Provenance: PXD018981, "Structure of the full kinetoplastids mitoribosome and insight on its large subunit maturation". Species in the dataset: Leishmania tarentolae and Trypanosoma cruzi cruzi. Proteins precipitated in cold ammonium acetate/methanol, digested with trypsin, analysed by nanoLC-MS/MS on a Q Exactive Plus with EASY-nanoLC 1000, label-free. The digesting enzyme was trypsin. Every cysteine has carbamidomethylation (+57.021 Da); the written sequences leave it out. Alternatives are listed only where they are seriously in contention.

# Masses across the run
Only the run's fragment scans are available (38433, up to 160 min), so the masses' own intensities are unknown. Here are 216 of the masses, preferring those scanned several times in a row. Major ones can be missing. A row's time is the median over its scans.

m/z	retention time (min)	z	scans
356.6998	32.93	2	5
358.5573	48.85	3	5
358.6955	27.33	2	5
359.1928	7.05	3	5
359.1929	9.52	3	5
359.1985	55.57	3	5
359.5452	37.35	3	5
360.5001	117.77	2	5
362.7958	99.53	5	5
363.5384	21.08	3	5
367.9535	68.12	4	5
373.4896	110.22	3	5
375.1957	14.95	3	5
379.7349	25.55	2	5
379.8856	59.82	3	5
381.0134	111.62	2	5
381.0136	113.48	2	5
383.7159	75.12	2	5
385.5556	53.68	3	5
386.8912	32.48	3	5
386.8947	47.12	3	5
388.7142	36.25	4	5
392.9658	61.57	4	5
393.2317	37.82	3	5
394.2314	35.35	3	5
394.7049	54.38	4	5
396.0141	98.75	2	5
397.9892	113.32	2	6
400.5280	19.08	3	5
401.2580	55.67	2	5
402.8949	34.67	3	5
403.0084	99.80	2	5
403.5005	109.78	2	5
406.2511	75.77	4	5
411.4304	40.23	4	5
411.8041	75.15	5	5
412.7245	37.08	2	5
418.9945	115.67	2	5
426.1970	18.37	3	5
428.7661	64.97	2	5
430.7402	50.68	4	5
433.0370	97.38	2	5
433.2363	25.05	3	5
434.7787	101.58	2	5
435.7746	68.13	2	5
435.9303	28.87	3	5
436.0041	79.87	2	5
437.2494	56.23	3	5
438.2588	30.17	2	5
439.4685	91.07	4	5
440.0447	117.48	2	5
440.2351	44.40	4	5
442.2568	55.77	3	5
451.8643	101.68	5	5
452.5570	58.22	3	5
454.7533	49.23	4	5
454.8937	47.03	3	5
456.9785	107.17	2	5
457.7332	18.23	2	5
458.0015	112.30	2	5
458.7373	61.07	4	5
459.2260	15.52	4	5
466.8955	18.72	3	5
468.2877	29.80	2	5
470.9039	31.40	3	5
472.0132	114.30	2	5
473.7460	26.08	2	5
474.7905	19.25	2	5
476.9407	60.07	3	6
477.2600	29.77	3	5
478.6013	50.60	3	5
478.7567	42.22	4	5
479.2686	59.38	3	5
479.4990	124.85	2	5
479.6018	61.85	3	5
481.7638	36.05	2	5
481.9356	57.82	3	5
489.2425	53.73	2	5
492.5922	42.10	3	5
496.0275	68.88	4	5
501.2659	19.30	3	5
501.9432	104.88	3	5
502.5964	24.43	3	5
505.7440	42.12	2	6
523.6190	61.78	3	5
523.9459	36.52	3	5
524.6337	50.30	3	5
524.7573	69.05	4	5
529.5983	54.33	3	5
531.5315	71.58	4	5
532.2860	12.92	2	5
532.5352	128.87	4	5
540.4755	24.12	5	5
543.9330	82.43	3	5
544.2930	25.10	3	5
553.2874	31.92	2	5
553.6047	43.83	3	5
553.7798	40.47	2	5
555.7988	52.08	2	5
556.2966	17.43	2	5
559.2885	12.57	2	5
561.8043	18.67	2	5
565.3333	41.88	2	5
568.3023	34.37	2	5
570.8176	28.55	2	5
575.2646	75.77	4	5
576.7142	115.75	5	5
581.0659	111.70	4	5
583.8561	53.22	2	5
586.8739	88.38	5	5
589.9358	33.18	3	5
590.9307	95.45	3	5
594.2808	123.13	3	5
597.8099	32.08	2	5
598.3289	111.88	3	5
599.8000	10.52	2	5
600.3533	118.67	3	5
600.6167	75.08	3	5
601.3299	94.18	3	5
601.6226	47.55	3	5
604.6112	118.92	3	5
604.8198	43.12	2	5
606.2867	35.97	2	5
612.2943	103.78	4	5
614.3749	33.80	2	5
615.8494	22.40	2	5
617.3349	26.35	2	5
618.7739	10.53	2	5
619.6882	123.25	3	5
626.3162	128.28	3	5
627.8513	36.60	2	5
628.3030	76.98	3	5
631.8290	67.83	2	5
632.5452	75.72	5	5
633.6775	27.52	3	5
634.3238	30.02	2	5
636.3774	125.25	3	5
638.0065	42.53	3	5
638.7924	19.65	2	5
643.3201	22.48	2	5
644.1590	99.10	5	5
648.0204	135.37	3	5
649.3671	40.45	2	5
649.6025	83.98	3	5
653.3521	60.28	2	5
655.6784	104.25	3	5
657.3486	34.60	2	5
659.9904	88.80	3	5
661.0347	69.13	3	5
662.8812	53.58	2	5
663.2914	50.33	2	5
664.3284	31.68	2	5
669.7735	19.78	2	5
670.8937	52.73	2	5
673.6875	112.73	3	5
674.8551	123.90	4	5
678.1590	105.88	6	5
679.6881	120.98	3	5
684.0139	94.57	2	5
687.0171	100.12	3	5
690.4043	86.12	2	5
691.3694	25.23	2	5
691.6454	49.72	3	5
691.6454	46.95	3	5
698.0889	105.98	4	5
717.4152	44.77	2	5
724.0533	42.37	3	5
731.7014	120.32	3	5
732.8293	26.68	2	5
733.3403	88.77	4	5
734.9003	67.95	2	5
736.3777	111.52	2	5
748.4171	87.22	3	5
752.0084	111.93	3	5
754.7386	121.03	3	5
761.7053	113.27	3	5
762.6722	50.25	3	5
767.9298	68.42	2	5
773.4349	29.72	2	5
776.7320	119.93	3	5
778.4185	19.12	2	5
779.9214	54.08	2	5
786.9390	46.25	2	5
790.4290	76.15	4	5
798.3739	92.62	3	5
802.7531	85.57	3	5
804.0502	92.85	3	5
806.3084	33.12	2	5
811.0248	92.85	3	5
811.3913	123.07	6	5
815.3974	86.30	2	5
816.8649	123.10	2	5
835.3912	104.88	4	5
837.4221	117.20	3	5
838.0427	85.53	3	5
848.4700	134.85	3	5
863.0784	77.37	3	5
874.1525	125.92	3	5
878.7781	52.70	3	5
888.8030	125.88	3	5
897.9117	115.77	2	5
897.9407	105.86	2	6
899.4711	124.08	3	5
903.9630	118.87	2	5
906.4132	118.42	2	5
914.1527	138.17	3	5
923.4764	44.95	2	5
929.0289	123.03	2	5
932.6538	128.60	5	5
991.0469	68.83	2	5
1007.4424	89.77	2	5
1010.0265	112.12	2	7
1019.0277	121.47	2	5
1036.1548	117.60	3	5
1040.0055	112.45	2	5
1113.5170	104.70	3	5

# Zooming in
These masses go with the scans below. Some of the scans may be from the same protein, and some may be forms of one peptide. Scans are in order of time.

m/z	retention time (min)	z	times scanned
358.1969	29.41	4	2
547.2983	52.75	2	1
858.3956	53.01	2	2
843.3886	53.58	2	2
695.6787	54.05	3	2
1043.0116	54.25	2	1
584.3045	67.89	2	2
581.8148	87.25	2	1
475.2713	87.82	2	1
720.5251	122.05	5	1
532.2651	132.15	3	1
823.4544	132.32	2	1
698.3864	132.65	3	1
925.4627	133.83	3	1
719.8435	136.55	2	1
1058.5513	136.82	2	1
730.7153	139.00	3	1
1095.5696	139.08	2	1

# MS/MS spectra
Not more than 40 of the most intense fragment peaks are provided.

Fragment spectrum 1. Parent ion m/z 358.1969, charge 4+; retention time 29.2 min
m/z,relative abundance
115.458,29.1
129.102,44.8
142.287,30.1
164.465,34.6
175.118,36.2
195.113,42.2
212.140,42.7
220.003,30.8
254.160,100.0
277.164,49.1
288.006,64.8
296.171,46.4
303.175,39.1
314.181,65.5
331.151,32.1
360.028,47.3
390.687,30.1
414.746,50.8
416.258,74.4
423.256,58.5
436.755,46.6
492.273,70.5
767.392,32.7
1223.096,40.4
Putative peptide: unknown

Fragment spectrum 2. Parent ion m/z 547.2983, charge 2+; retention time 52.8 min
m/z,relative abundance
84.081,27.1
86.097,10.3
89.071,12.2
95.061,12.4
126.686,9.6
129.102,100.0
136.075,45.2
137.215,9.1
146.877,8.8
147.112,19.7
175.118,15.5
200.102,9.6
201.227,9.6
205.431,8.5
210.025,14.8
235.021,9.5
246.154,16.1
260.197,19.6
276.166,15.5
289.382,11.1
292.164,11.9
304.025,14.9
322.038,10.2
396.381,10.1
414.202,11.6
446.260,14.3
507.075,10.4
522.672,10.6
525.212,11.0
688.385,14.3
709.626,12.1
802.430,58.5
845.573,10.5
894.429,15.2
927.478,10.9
Putative peptide: YKNELGEIK (probable)
From: Ribosomal protein L23 (ECC02_003603, A0A7J6Y9U7, Trypanosoma cruzi)
Ions assigned: 84.081 imm K-NH3, 86.097 imm L/I, 129.102 y1-H2O, 136.075 imm Y, 147.112 y1, 260.197 y2, 292.164 b2, 446.260 y4, 688.385 y6, 802.430 y7

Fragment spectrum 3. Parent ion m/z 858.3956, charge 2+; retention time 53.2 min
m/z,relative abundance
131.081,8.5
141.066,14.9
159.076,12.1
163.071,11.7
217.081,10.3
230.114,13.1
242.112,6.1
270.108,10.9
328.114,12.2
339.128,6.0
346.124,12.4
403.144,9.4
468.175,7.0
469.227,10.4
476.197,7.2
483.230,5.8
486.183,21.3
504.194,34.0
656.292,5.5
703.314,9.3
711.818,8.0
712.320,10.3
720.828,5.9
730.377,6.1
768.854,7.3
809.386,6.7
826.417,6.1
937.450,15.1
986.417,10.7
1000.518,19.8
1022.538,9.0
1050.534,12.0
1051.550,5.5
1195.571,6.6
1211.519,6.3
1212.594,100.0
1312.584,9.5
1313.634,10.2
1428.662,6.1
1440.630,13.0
Putative peptide: GTEDTPDNRPQTQISG (confident)
From: a variant or close relative of Ribosomal protein L23 (ECC02_003603, A0A7J6Y9U7, Trypanosoma cruzi)
Ions assigned: 131.081 a2, 141.066 b2-H2O, 159.076 b2, 163.071 y2, 217.081 int. DT, 230.114 int. QT, 270.108 b3-H2O, 328.114 int. TED-H2O, 346.124 int. TED, 403.144 b4, 476.197 a5, 483.230 int. PDNR, 486.183 b5-H2O, 504.194 b5, 711.818 b13-H2O++, 712.320 b13-NH3++, 720.828 b13++, 730.377 y7, 768.854 b14-NH3++, 986.417 b9, 1000.518 y9, 1195.571 y11-NH3, 1211.519 b11, 1212.594 y11, 1312.584 b12, 1313.634 y12, 1428.662 y13, 1440.630 b13

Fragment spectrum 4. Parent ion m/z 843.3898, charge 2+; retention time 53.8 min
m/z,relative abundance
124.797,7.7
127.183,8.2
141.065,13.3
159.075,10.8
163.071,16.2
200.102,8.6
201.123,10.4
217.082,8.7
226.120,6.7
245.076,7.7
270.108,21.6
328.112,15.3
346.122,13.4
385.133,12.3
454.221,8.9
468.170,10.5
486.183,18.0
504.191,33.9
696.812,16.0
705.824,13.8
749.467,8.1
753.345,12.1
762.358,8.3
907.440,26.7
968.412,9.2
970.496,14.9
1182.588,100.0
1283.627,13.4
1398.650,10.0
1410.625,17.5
Putative peptide: GTEDTPDNRPQAQISG (probable)
From: Ribosomal protein L23 (ECC02_003603, A0A7J6Y9U7, Trypanosoma cruzi)
Ions assigned: 141.065 b2-H2O, 159.075 b2, 163.071 y2, 200.102 int. QA, 201.123 int. IS, 217.082 int. DT, 226.120 int. PQ, 245.076 int. ED, 270.108 b3-H2O, 328.112 int. TED-H2O, 346.122 int. TED, 385.133 b4-H2O, 486.183 b5-H2O, 504.191 b5, 696.812 b13-H2O++, 705.824 b13++, 753.345 b14-H2O++, 762.358 b14++, 968.412 b9-H2O, 970.496 y9, 1182.588 y11, 1283.627 y12, 1398.650 y13, 1410.625 b13

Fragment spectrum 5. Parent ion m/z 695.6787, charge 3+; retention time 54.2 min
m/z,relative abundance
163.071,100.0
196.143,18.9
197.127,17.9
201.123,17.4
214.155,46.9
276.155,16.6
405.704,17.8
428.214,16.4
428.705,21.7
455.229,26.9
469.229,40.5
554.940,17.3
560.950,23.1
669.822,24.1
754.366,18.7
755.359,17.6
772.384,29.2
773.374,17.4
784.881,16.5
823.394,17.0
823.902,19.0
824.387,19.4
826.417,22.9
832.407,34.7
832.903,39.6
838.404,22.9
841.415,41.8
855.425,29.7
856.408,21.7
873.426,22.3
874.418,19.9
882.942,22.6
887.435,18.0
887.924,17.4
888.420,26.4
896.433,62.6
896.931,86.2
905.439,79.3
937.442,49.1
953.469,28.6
Compared with scan 3, the neutral mass is about 369.24 Da heavier. Shared peaks include scan 3's y2. Shifted by that mass, divided by the ion's charge: scan 3's b4 to 772.384 (b7 here), b5 to 873.426 (b8 here), b13++ to 905.439 (b16++ here).
Putative peptide: QIKGTEDTPDNRPQTQISG (probable)
From: a variant or close relative of Ribosomal protein L23 (ECC02_003603, A0A7J6Y9U7, Trypanosoma cruzi)
Ions assigned: 163.071 y2, 201.123 int. IS, 214.155 a2, 276.155 y3, 428.214 b8-H2O++, 428.705 b8-NH3++, 669.822 b12-NH3++, 754.366 b7-H2O, 755.359 b7-NH3, 772.384 b7, 832.407 b15-H2O++, 832.903 b15-NH3++, 841.415 b15++, 855.425 b8-H2O, 856.408 b8-NH3, 873.426 b8, 896.433 b16-H2O++, 896.931 b16-NH3++, 905.439 b16++

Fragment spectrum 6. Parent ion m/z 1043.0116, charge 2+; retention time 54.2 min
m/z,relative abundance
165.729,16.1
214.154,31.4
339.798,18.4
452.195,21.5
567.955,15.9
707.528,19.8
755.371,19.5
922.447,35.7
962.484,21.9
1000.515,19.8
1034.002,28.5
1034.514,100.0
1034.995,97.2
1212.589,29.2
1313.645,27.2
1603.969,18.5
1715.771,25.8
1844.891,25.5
Against scan 3, the neutral mass is about 369.23 Da heavier. The peaks in common include that scan's y9, y11 and y12.
Putative peptide: QIKGTEDTPDNRPQTQISG (probable)
From: a variant or close relative of Ribosomal protein L23 (ECC02_003603, A0A7J6Y9U7, Trypanosoma cruzi)
Ions assigned: 214.154 a2, 755.371 b7-NH3, 922.447 y17++, 1000.515 y9, 1034.002 p-H2O++, 1034.514 p-NH3++, 1212.589 y11, 1313.645 y12, 1715.771 y16

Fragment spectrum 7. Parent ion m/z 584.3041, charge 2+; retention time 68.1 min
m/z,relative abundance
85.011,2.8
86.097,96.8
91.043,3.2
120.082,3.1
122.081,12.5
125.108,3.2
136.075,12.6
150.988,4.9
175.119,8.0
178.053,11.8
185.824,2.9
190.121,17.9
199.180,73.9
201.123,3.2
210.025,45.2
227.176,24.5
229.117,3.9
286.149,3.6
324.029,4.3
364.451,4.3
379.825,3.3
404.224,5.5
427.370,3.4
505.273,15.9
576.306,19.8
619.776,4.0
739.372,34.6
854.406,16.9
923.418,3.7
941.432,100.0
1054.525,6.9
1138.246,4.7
Putative peptide: LLSDYATTQR (confident)
From: SET domain-containing protein (C4B63_1g30, A0A2V2W391, Trypanosoma cruzi)
Ions assigned: 86.097 imm L/I, 136.075 imm Y, 175.119 y1, 199.180 a2, 201.123 int. LS, 227.176 b2, 286.149 y2-NH3, 404.224 y3, 505.273 y4, 576.306 y5, 739.372 y6, 854.406 y7, 923.418 y8-H2O, 941.432 y8, 1054.525 y9

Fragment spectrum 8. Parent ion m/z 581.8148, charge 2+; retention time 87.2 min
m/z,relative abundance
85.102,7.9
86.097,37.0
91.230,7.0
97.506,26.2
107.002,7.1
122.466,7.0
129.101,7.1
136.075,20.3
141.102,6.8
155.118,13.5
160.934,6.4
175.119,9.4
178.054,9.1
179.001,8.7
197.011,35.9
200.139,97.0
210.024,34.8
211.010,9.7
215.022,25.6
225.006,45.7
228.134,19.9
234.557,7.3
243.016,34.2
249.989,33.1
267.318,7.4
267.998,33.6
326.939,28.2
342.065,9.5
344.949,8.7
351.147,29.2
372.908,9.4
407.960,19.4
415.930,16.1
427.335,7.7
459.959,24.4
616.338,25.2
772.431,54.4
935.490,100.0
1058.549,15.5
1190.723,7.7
Putative peptide: NIYGVENVVR (probable)
From: Ribosomal protein L23 (ECC02_003603, A0A7J6Y9U7, Trypanosoma cruzi)
Ions assigned: 86.097 imm L/I, 136.075 imm Y, 175.119 y1, 200.139 a2, 228.134 b2, 616.338 y5, 772.431 y7, 935.490 y8

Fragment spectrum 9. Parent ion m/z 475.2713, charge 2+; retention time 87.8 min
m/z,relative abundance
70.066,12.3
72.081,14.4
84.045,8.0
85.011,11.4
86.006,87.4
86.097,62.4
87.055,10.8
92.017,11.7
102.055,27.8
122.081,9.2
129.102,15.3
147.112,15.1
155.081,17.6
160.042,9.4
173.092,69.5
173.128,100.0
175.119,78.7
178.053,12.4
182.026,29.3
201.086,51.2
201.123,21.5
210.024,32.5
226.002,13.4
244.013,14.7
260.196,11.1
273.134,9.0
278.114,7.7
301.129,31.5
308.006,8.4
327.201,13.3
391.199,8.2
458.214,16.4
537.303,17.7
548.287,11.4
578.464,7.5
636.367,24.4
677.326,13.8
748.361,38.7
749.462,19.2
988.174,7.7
Putative peptide: AELVNYLK (confident)
From: Ribosomal protein L23 (ECC02_003603, A0A7J6Y9U7, Trypanosoma cruzi)
Ions assigned: 72.081 imm V, 84.045 imm E-H2O, 86.097 imm L/I, 87.055 imm N, 102.055 imm E, 129.102 y1-H2O, 147.112 y1, 173.092 a2, 201.086 b2, 260.196 y2, 327.201 int. LVN, 391.199 int. NYL, 537.303 y4, 636.367 y5

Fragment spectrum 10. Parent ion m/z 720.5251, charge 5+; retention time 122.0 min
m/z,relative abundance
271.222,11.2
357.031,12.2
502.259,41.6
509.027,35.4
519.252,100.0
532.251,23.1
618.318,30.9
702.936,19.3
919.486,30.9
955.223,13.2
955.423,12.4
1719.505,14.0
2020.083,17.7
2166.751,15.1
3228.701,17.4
Putative peptide: unknown

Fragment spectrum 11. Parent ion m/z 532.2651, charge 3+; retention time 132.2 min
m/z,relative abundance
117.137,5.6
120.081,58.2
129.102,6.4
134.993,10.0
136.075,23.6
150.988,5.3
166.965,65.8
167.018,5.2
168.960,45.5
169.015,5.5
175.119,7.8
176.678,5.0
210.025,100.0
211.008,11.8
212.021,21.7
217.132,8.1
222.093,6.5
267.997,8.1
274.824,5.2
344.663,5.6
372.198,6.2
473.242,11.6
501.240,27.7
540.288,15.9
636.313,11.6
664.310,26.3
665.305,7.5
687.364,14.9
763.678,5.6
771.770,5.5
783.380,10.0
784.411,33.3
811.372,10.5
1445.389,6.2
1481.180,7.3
Putative peptide: RSQEYFPFFFAR (confident)
From: Ribosomal protein L23 (ECC02_003603, A0A7J6Y9U7, Trypanosoma cruzi)
Ions assigned: 120.081 imm F, 136.075 imm Y, 175.119 y1, 372.198 b3, 473.242 a4, 501.240 b4, 540.288 y4, 664.310 b5, 687.364 y5, 783.380 a6, 784.411 y6, 811.372 b6

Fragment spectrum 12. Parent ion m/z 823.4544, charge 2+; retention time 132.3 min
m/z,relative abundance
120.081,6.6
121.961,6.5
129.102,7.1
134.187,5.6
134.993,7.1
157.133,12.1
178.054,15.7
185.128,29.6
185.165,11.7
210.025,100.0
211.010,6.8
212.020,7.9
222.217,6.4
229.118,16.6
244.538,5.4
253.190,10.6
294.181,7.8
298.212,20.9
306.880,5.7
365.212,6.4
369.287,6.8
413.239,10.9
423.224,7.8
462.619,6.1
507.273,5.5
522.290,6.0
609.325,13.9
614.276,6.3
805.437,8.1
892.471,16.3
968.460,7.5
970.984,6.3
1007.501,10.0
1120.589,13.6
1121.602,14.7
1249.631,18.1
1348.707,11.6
Putative peptide: IAIVELDSPVSVEFK (confident)
From: Ribosomal protein L23 (ECC02_003603, A0A7J6Y9U7, Trypanosoma cruzi)
Ions assigned: 120.081 imm F, 129.102 y1-H2O, 157.133 a2, 185.128 b2, 294.181 y2, 298.212 b3, 413.239 int. AIVE, 423.224 y3, 522.290 y4, 609.325 y5, 805.437 y7, 892.471 y8, 1007.501 y9, 1120.589 y10, 1121.602 y10 M+1, 1249.631 y11, 1348.707 y12

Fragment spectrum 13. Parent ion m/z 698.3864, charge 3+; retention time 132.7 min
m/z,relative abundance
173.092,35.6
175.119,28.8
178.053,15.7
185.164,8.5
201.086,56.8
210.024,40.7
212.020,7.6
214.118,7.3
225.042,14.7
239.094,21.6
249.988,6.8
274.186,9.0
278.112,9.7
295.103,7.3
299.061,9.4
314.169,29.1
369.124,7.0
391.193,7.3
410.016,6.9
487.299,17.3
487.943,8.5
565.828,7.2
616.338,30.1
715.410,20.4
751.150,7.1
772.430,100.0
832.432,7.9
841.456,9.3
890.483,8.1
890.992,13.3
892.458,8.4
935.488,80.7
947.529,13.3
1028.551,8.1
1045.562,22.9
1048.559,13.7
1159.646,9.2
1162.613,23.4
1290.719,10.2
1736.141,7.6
Against scan 8, this peptide measures about 930.52 Da heavier. Recurring here: that scan's y1, y5, y7 and y8.
Putative peptide: AELVNYLKNIYGVENVVR (confident)
From: Ribosomal protein L23 (ECC02_003603, A0A7J6Y9U7, Trypanosoma cruzi)
Ions assigned: 173.092 a2, 175.119 y1, 201.086 b2, 214.118 int. VN, 274.186 y2, 278.112 int. NY, 314.169 b3, 391.193 int. NYL, 487.299 y4, 616.338 y5, 715.410 y6, 772.430 y7, 832.432 y14-NH3++, 890.483 y15++, 890.992 y15++ M+1, 935.488 y8, 1028.551 b9-NH3, 1045.562 b9, 1048.559 y9, 1162.613 y10, 1290.719 y11

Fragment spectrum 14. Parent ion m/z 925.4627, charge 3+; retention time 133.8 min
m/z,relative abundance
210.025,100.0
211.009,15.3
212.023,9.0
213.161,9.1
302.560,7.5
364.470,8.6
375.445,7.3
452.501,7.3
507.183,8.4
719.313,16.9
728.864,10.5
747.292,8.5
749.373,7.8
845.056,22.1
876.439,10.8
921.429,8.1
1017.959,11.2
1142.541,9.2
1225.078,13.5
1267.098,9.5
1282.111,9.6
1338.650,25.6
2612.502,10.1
Putative peptide: LVLDSVLNNETTHPVFYIPNDMSR (probable)
From: Ribosomal protein L23 (ECC02_003603, A0A7J6Y9U7, Trypanosoma cruzi)
Ions assigned: 213.161 b2, 719.313 y6, 1017.959 y17++, 1142.541 y9, 1225.078 y21++, 1338.650 y11

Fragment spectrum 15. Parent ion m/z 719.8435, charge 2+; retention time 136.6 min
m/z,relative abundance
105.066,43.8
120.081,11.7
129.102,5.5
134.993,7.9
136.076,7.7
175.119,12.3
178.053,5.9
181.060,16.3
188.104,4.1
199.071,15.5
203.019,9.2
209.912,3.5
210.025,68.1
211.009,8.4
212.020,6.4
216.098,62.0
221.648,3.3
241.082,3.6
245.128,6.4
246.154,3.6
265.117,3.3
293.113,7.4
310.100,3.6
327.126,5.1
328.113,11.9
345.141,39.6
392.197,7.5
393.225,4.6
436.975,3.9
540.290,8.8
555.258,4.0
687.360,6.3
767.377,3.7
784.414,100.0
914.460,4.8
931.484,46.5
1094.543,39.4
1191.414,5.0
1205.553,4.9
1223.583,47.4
Compared with scan 11, this peptide measures about 156.10 Da lighter. Recurring here: that scan's y1, y4, y5 and y6. Shifted by that mass: scan 11's b3 to 216.098 (b2 here), b4 to 345.141 (b3 here).
Putative peptide: SQEYFPFFFAR (confident)
From: Ribosomal protein L23 (ECC02_003603, A0A7J6Y9U7, Trypanosoma cruzi)
Ions assigned: 120.081 imm F, 136.076 imm Y, 175.119 y1, 188.104 a2, 199.071 b2-NH3, 216.098 b2, 245.128 int. FP, 246.154 y2, 265.117 int. EY-CO, 293.113 int. EY, 327.126 b3-H2O, 328.113 b3-NH3, 345.141 b3, 392.197 int. FPF, 393.225 y3, 540.290 y4, 555.258 int. YFPF, 687.360 y5, 784.414 y6, 914.460 y7-NH3, 931.484 y7, 1094.543 y8, 1223.583 y9

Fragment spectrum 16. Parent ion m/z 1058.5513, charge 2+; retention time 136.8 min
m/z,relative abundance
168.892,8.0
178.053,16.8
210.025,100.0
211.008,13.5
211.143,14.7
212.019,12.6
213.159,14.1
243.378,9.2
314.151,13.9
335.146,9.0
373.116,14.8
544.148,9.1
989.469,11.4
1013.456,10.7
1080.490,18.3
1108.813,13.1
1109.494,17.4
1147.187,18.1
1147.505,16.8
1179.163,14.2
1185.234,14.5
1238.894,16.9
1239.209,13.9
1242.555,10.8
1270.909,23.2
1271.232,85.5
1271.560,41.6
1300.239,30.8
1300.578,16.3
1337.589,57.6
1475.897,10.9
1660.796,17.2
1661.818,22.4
Putative peptide: IVIEPLLPCLLSESSECR isolated at M+1 (likely)
From: SET domain-containing protein (C4B63_1g30, A0A2V2W391, Trypanosoma cruzi), if the peptide is right
Ions assigned: 213.159 b2, 335.146 y2, 1080.490 y9, 1337.589 y11, 1660.796 y14

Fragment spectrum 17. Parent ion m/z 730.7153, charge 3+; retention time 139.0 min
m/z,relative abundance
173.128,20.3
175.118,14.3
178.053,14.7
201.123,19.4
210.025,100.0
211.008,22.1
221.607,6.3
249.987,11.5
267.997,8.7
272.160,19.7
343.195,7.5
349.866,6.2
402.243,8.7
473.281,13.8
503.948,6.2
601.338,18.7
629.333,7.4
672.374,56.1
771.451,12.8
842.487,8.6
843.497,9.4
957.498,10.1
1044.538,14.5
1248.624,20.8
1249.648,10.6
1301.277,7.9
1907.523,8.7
Putative peptide: SIAAWSGGLVGFSDAVAQAVQR (confident)
From: SET domain-containing protein (C4B63_1g30, A0A2V2W391, Trypanosoma cruzi)
Ions assigned: 173.128 a2, 175.118 y1, 201.123 b2, 272.160 b3, 343.195 b4, 402.243 y3, 473.281 y4, 601.338 y5, 672.374 y6, 771.451 y7, 842.487 y8, 957.498 y9, 1044.538 y10, 1248.624 y12

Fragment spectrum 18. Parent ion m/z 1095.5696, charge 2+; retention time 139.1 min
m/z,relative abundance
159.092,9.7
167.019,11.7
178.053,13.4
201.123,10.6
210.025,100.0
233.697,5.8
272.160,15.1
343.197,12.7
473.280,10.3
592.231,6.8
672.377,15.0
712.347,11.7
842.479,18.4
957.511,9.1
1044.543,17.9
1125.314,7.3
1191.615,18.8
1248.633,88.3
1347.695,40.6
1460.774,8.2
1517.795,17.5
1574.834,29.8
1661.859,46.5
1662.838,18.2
The same neutral mass as scan 17, in a different charge state and at about the same time. Shared peaks include scan 17's b3, b4, y4, y6, y8, y9, y10 and y12.
Putative peptide: SIAAWSGGLVGFSDAVAQAVQR (confident)
From: SET domain-containing protein (C4B63_1g30, A0A2V2W391, Trypanosoma cruzi)
Ions assigned: 159.092 imm W, 201.123 b2, 272.160 b3, 343.197 b4, 473.280 y4, 672.377 y6, 712.347 b8-H2O, 842.479 y8, 957.511 y9, 1044.543 y10, 1191.615 y11, 1248.633 y12, 1347.695 y13, 1460.774 y14, 1517.795 y15, 1574.834 y16, 1661.859 y17

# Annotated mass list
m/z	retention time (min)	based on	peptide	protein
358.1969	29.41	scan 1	no label	-
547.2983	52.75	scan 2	YKNELGEIK	Ribosomal protein L23 (A0A7J6Y9U7)
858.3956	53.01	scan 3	GTEDTPDNRPQTQISG	a variant or close relative of Ribosomal protein L23 (A0A7J6Y9U7)
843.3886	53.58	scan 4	GTEDTPDNRPQAQISG	Ribosomal protein L23 (A0A7J6Y9U7)
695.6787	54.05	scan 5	QIKGTEDTPDNRPQTQISG	a variant or close relative of Ribosomal protein L23 (A0A7J6Y9U7)
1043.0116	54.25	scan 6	QIKGTEDTPDNRPQTQISG	a variant or close relative of Ribosomal protein L23 (A0A7J6Y9U7)
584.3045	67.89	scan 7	LLSDYATTQR	SET domain-containing protein (A0A2V2W391)
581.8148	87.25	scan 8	NIYGVENVVR	Ribosomal protein L23 (A0A7J6Y9U7)
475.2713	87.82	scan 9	AELVNYLK	Ribosomal protein L23 (A0A7J6Y9U7)
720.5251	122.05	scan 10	no label	-
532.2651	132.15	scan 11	RSQEYFPFFFAR	Ribosomal protein L23 (A0A7J6Y9U7)
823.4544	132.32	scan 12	IAIVELDSPVSVEFK	Ribosomal protein L23 (A0A7J6Y9U7)
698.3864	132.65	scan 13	AELVNYLKNIYGVENVVR	Ribosomal protein L23 (A0A7J6Y9U7)
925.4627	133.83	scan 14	LVLDSVLNNETTHPVFYIPNDMSR	Ribosomal protein L23 (A0A7J6Y9U7)
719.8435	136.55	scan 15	SQEYFPFFFAR	Ribosomal protein L23 (A0A7J6Y9U7)
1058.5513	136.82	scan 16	IVIEPLLPCLLSESSECR isolated at M+1 (uncertain)	SET domain-containing protein (A0A2V2W391), if the peptide is right
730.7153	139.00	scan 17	SIAAWSGGLVGFSDAVAQAVQR	SET domain-containing protein (A0A2V2W391)
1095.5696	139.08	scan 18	SIAAWSGGLVGFSDAVAQAVQR	SET domain-containing protein (A0A2V2W391)

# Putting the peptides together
- Scans 2, 3, 4, 5, 6, 8, 9, 11, 12, 13, 14 and 15: 11 peptides of Ribosomal protein L23 (ECC02_003603, A0A7J6Y9U7, Trypanosoma cruzi) or of its close relatives.
- Scans 7, 17 and 18: 2 peptides of SET domain-containing protein (C4B63_1g30, A0A2V2W391, Trypanosoma cruzi). These scans cover residues 9-30 and 86-95 of its 534 residues. Scan 16 may belong here too.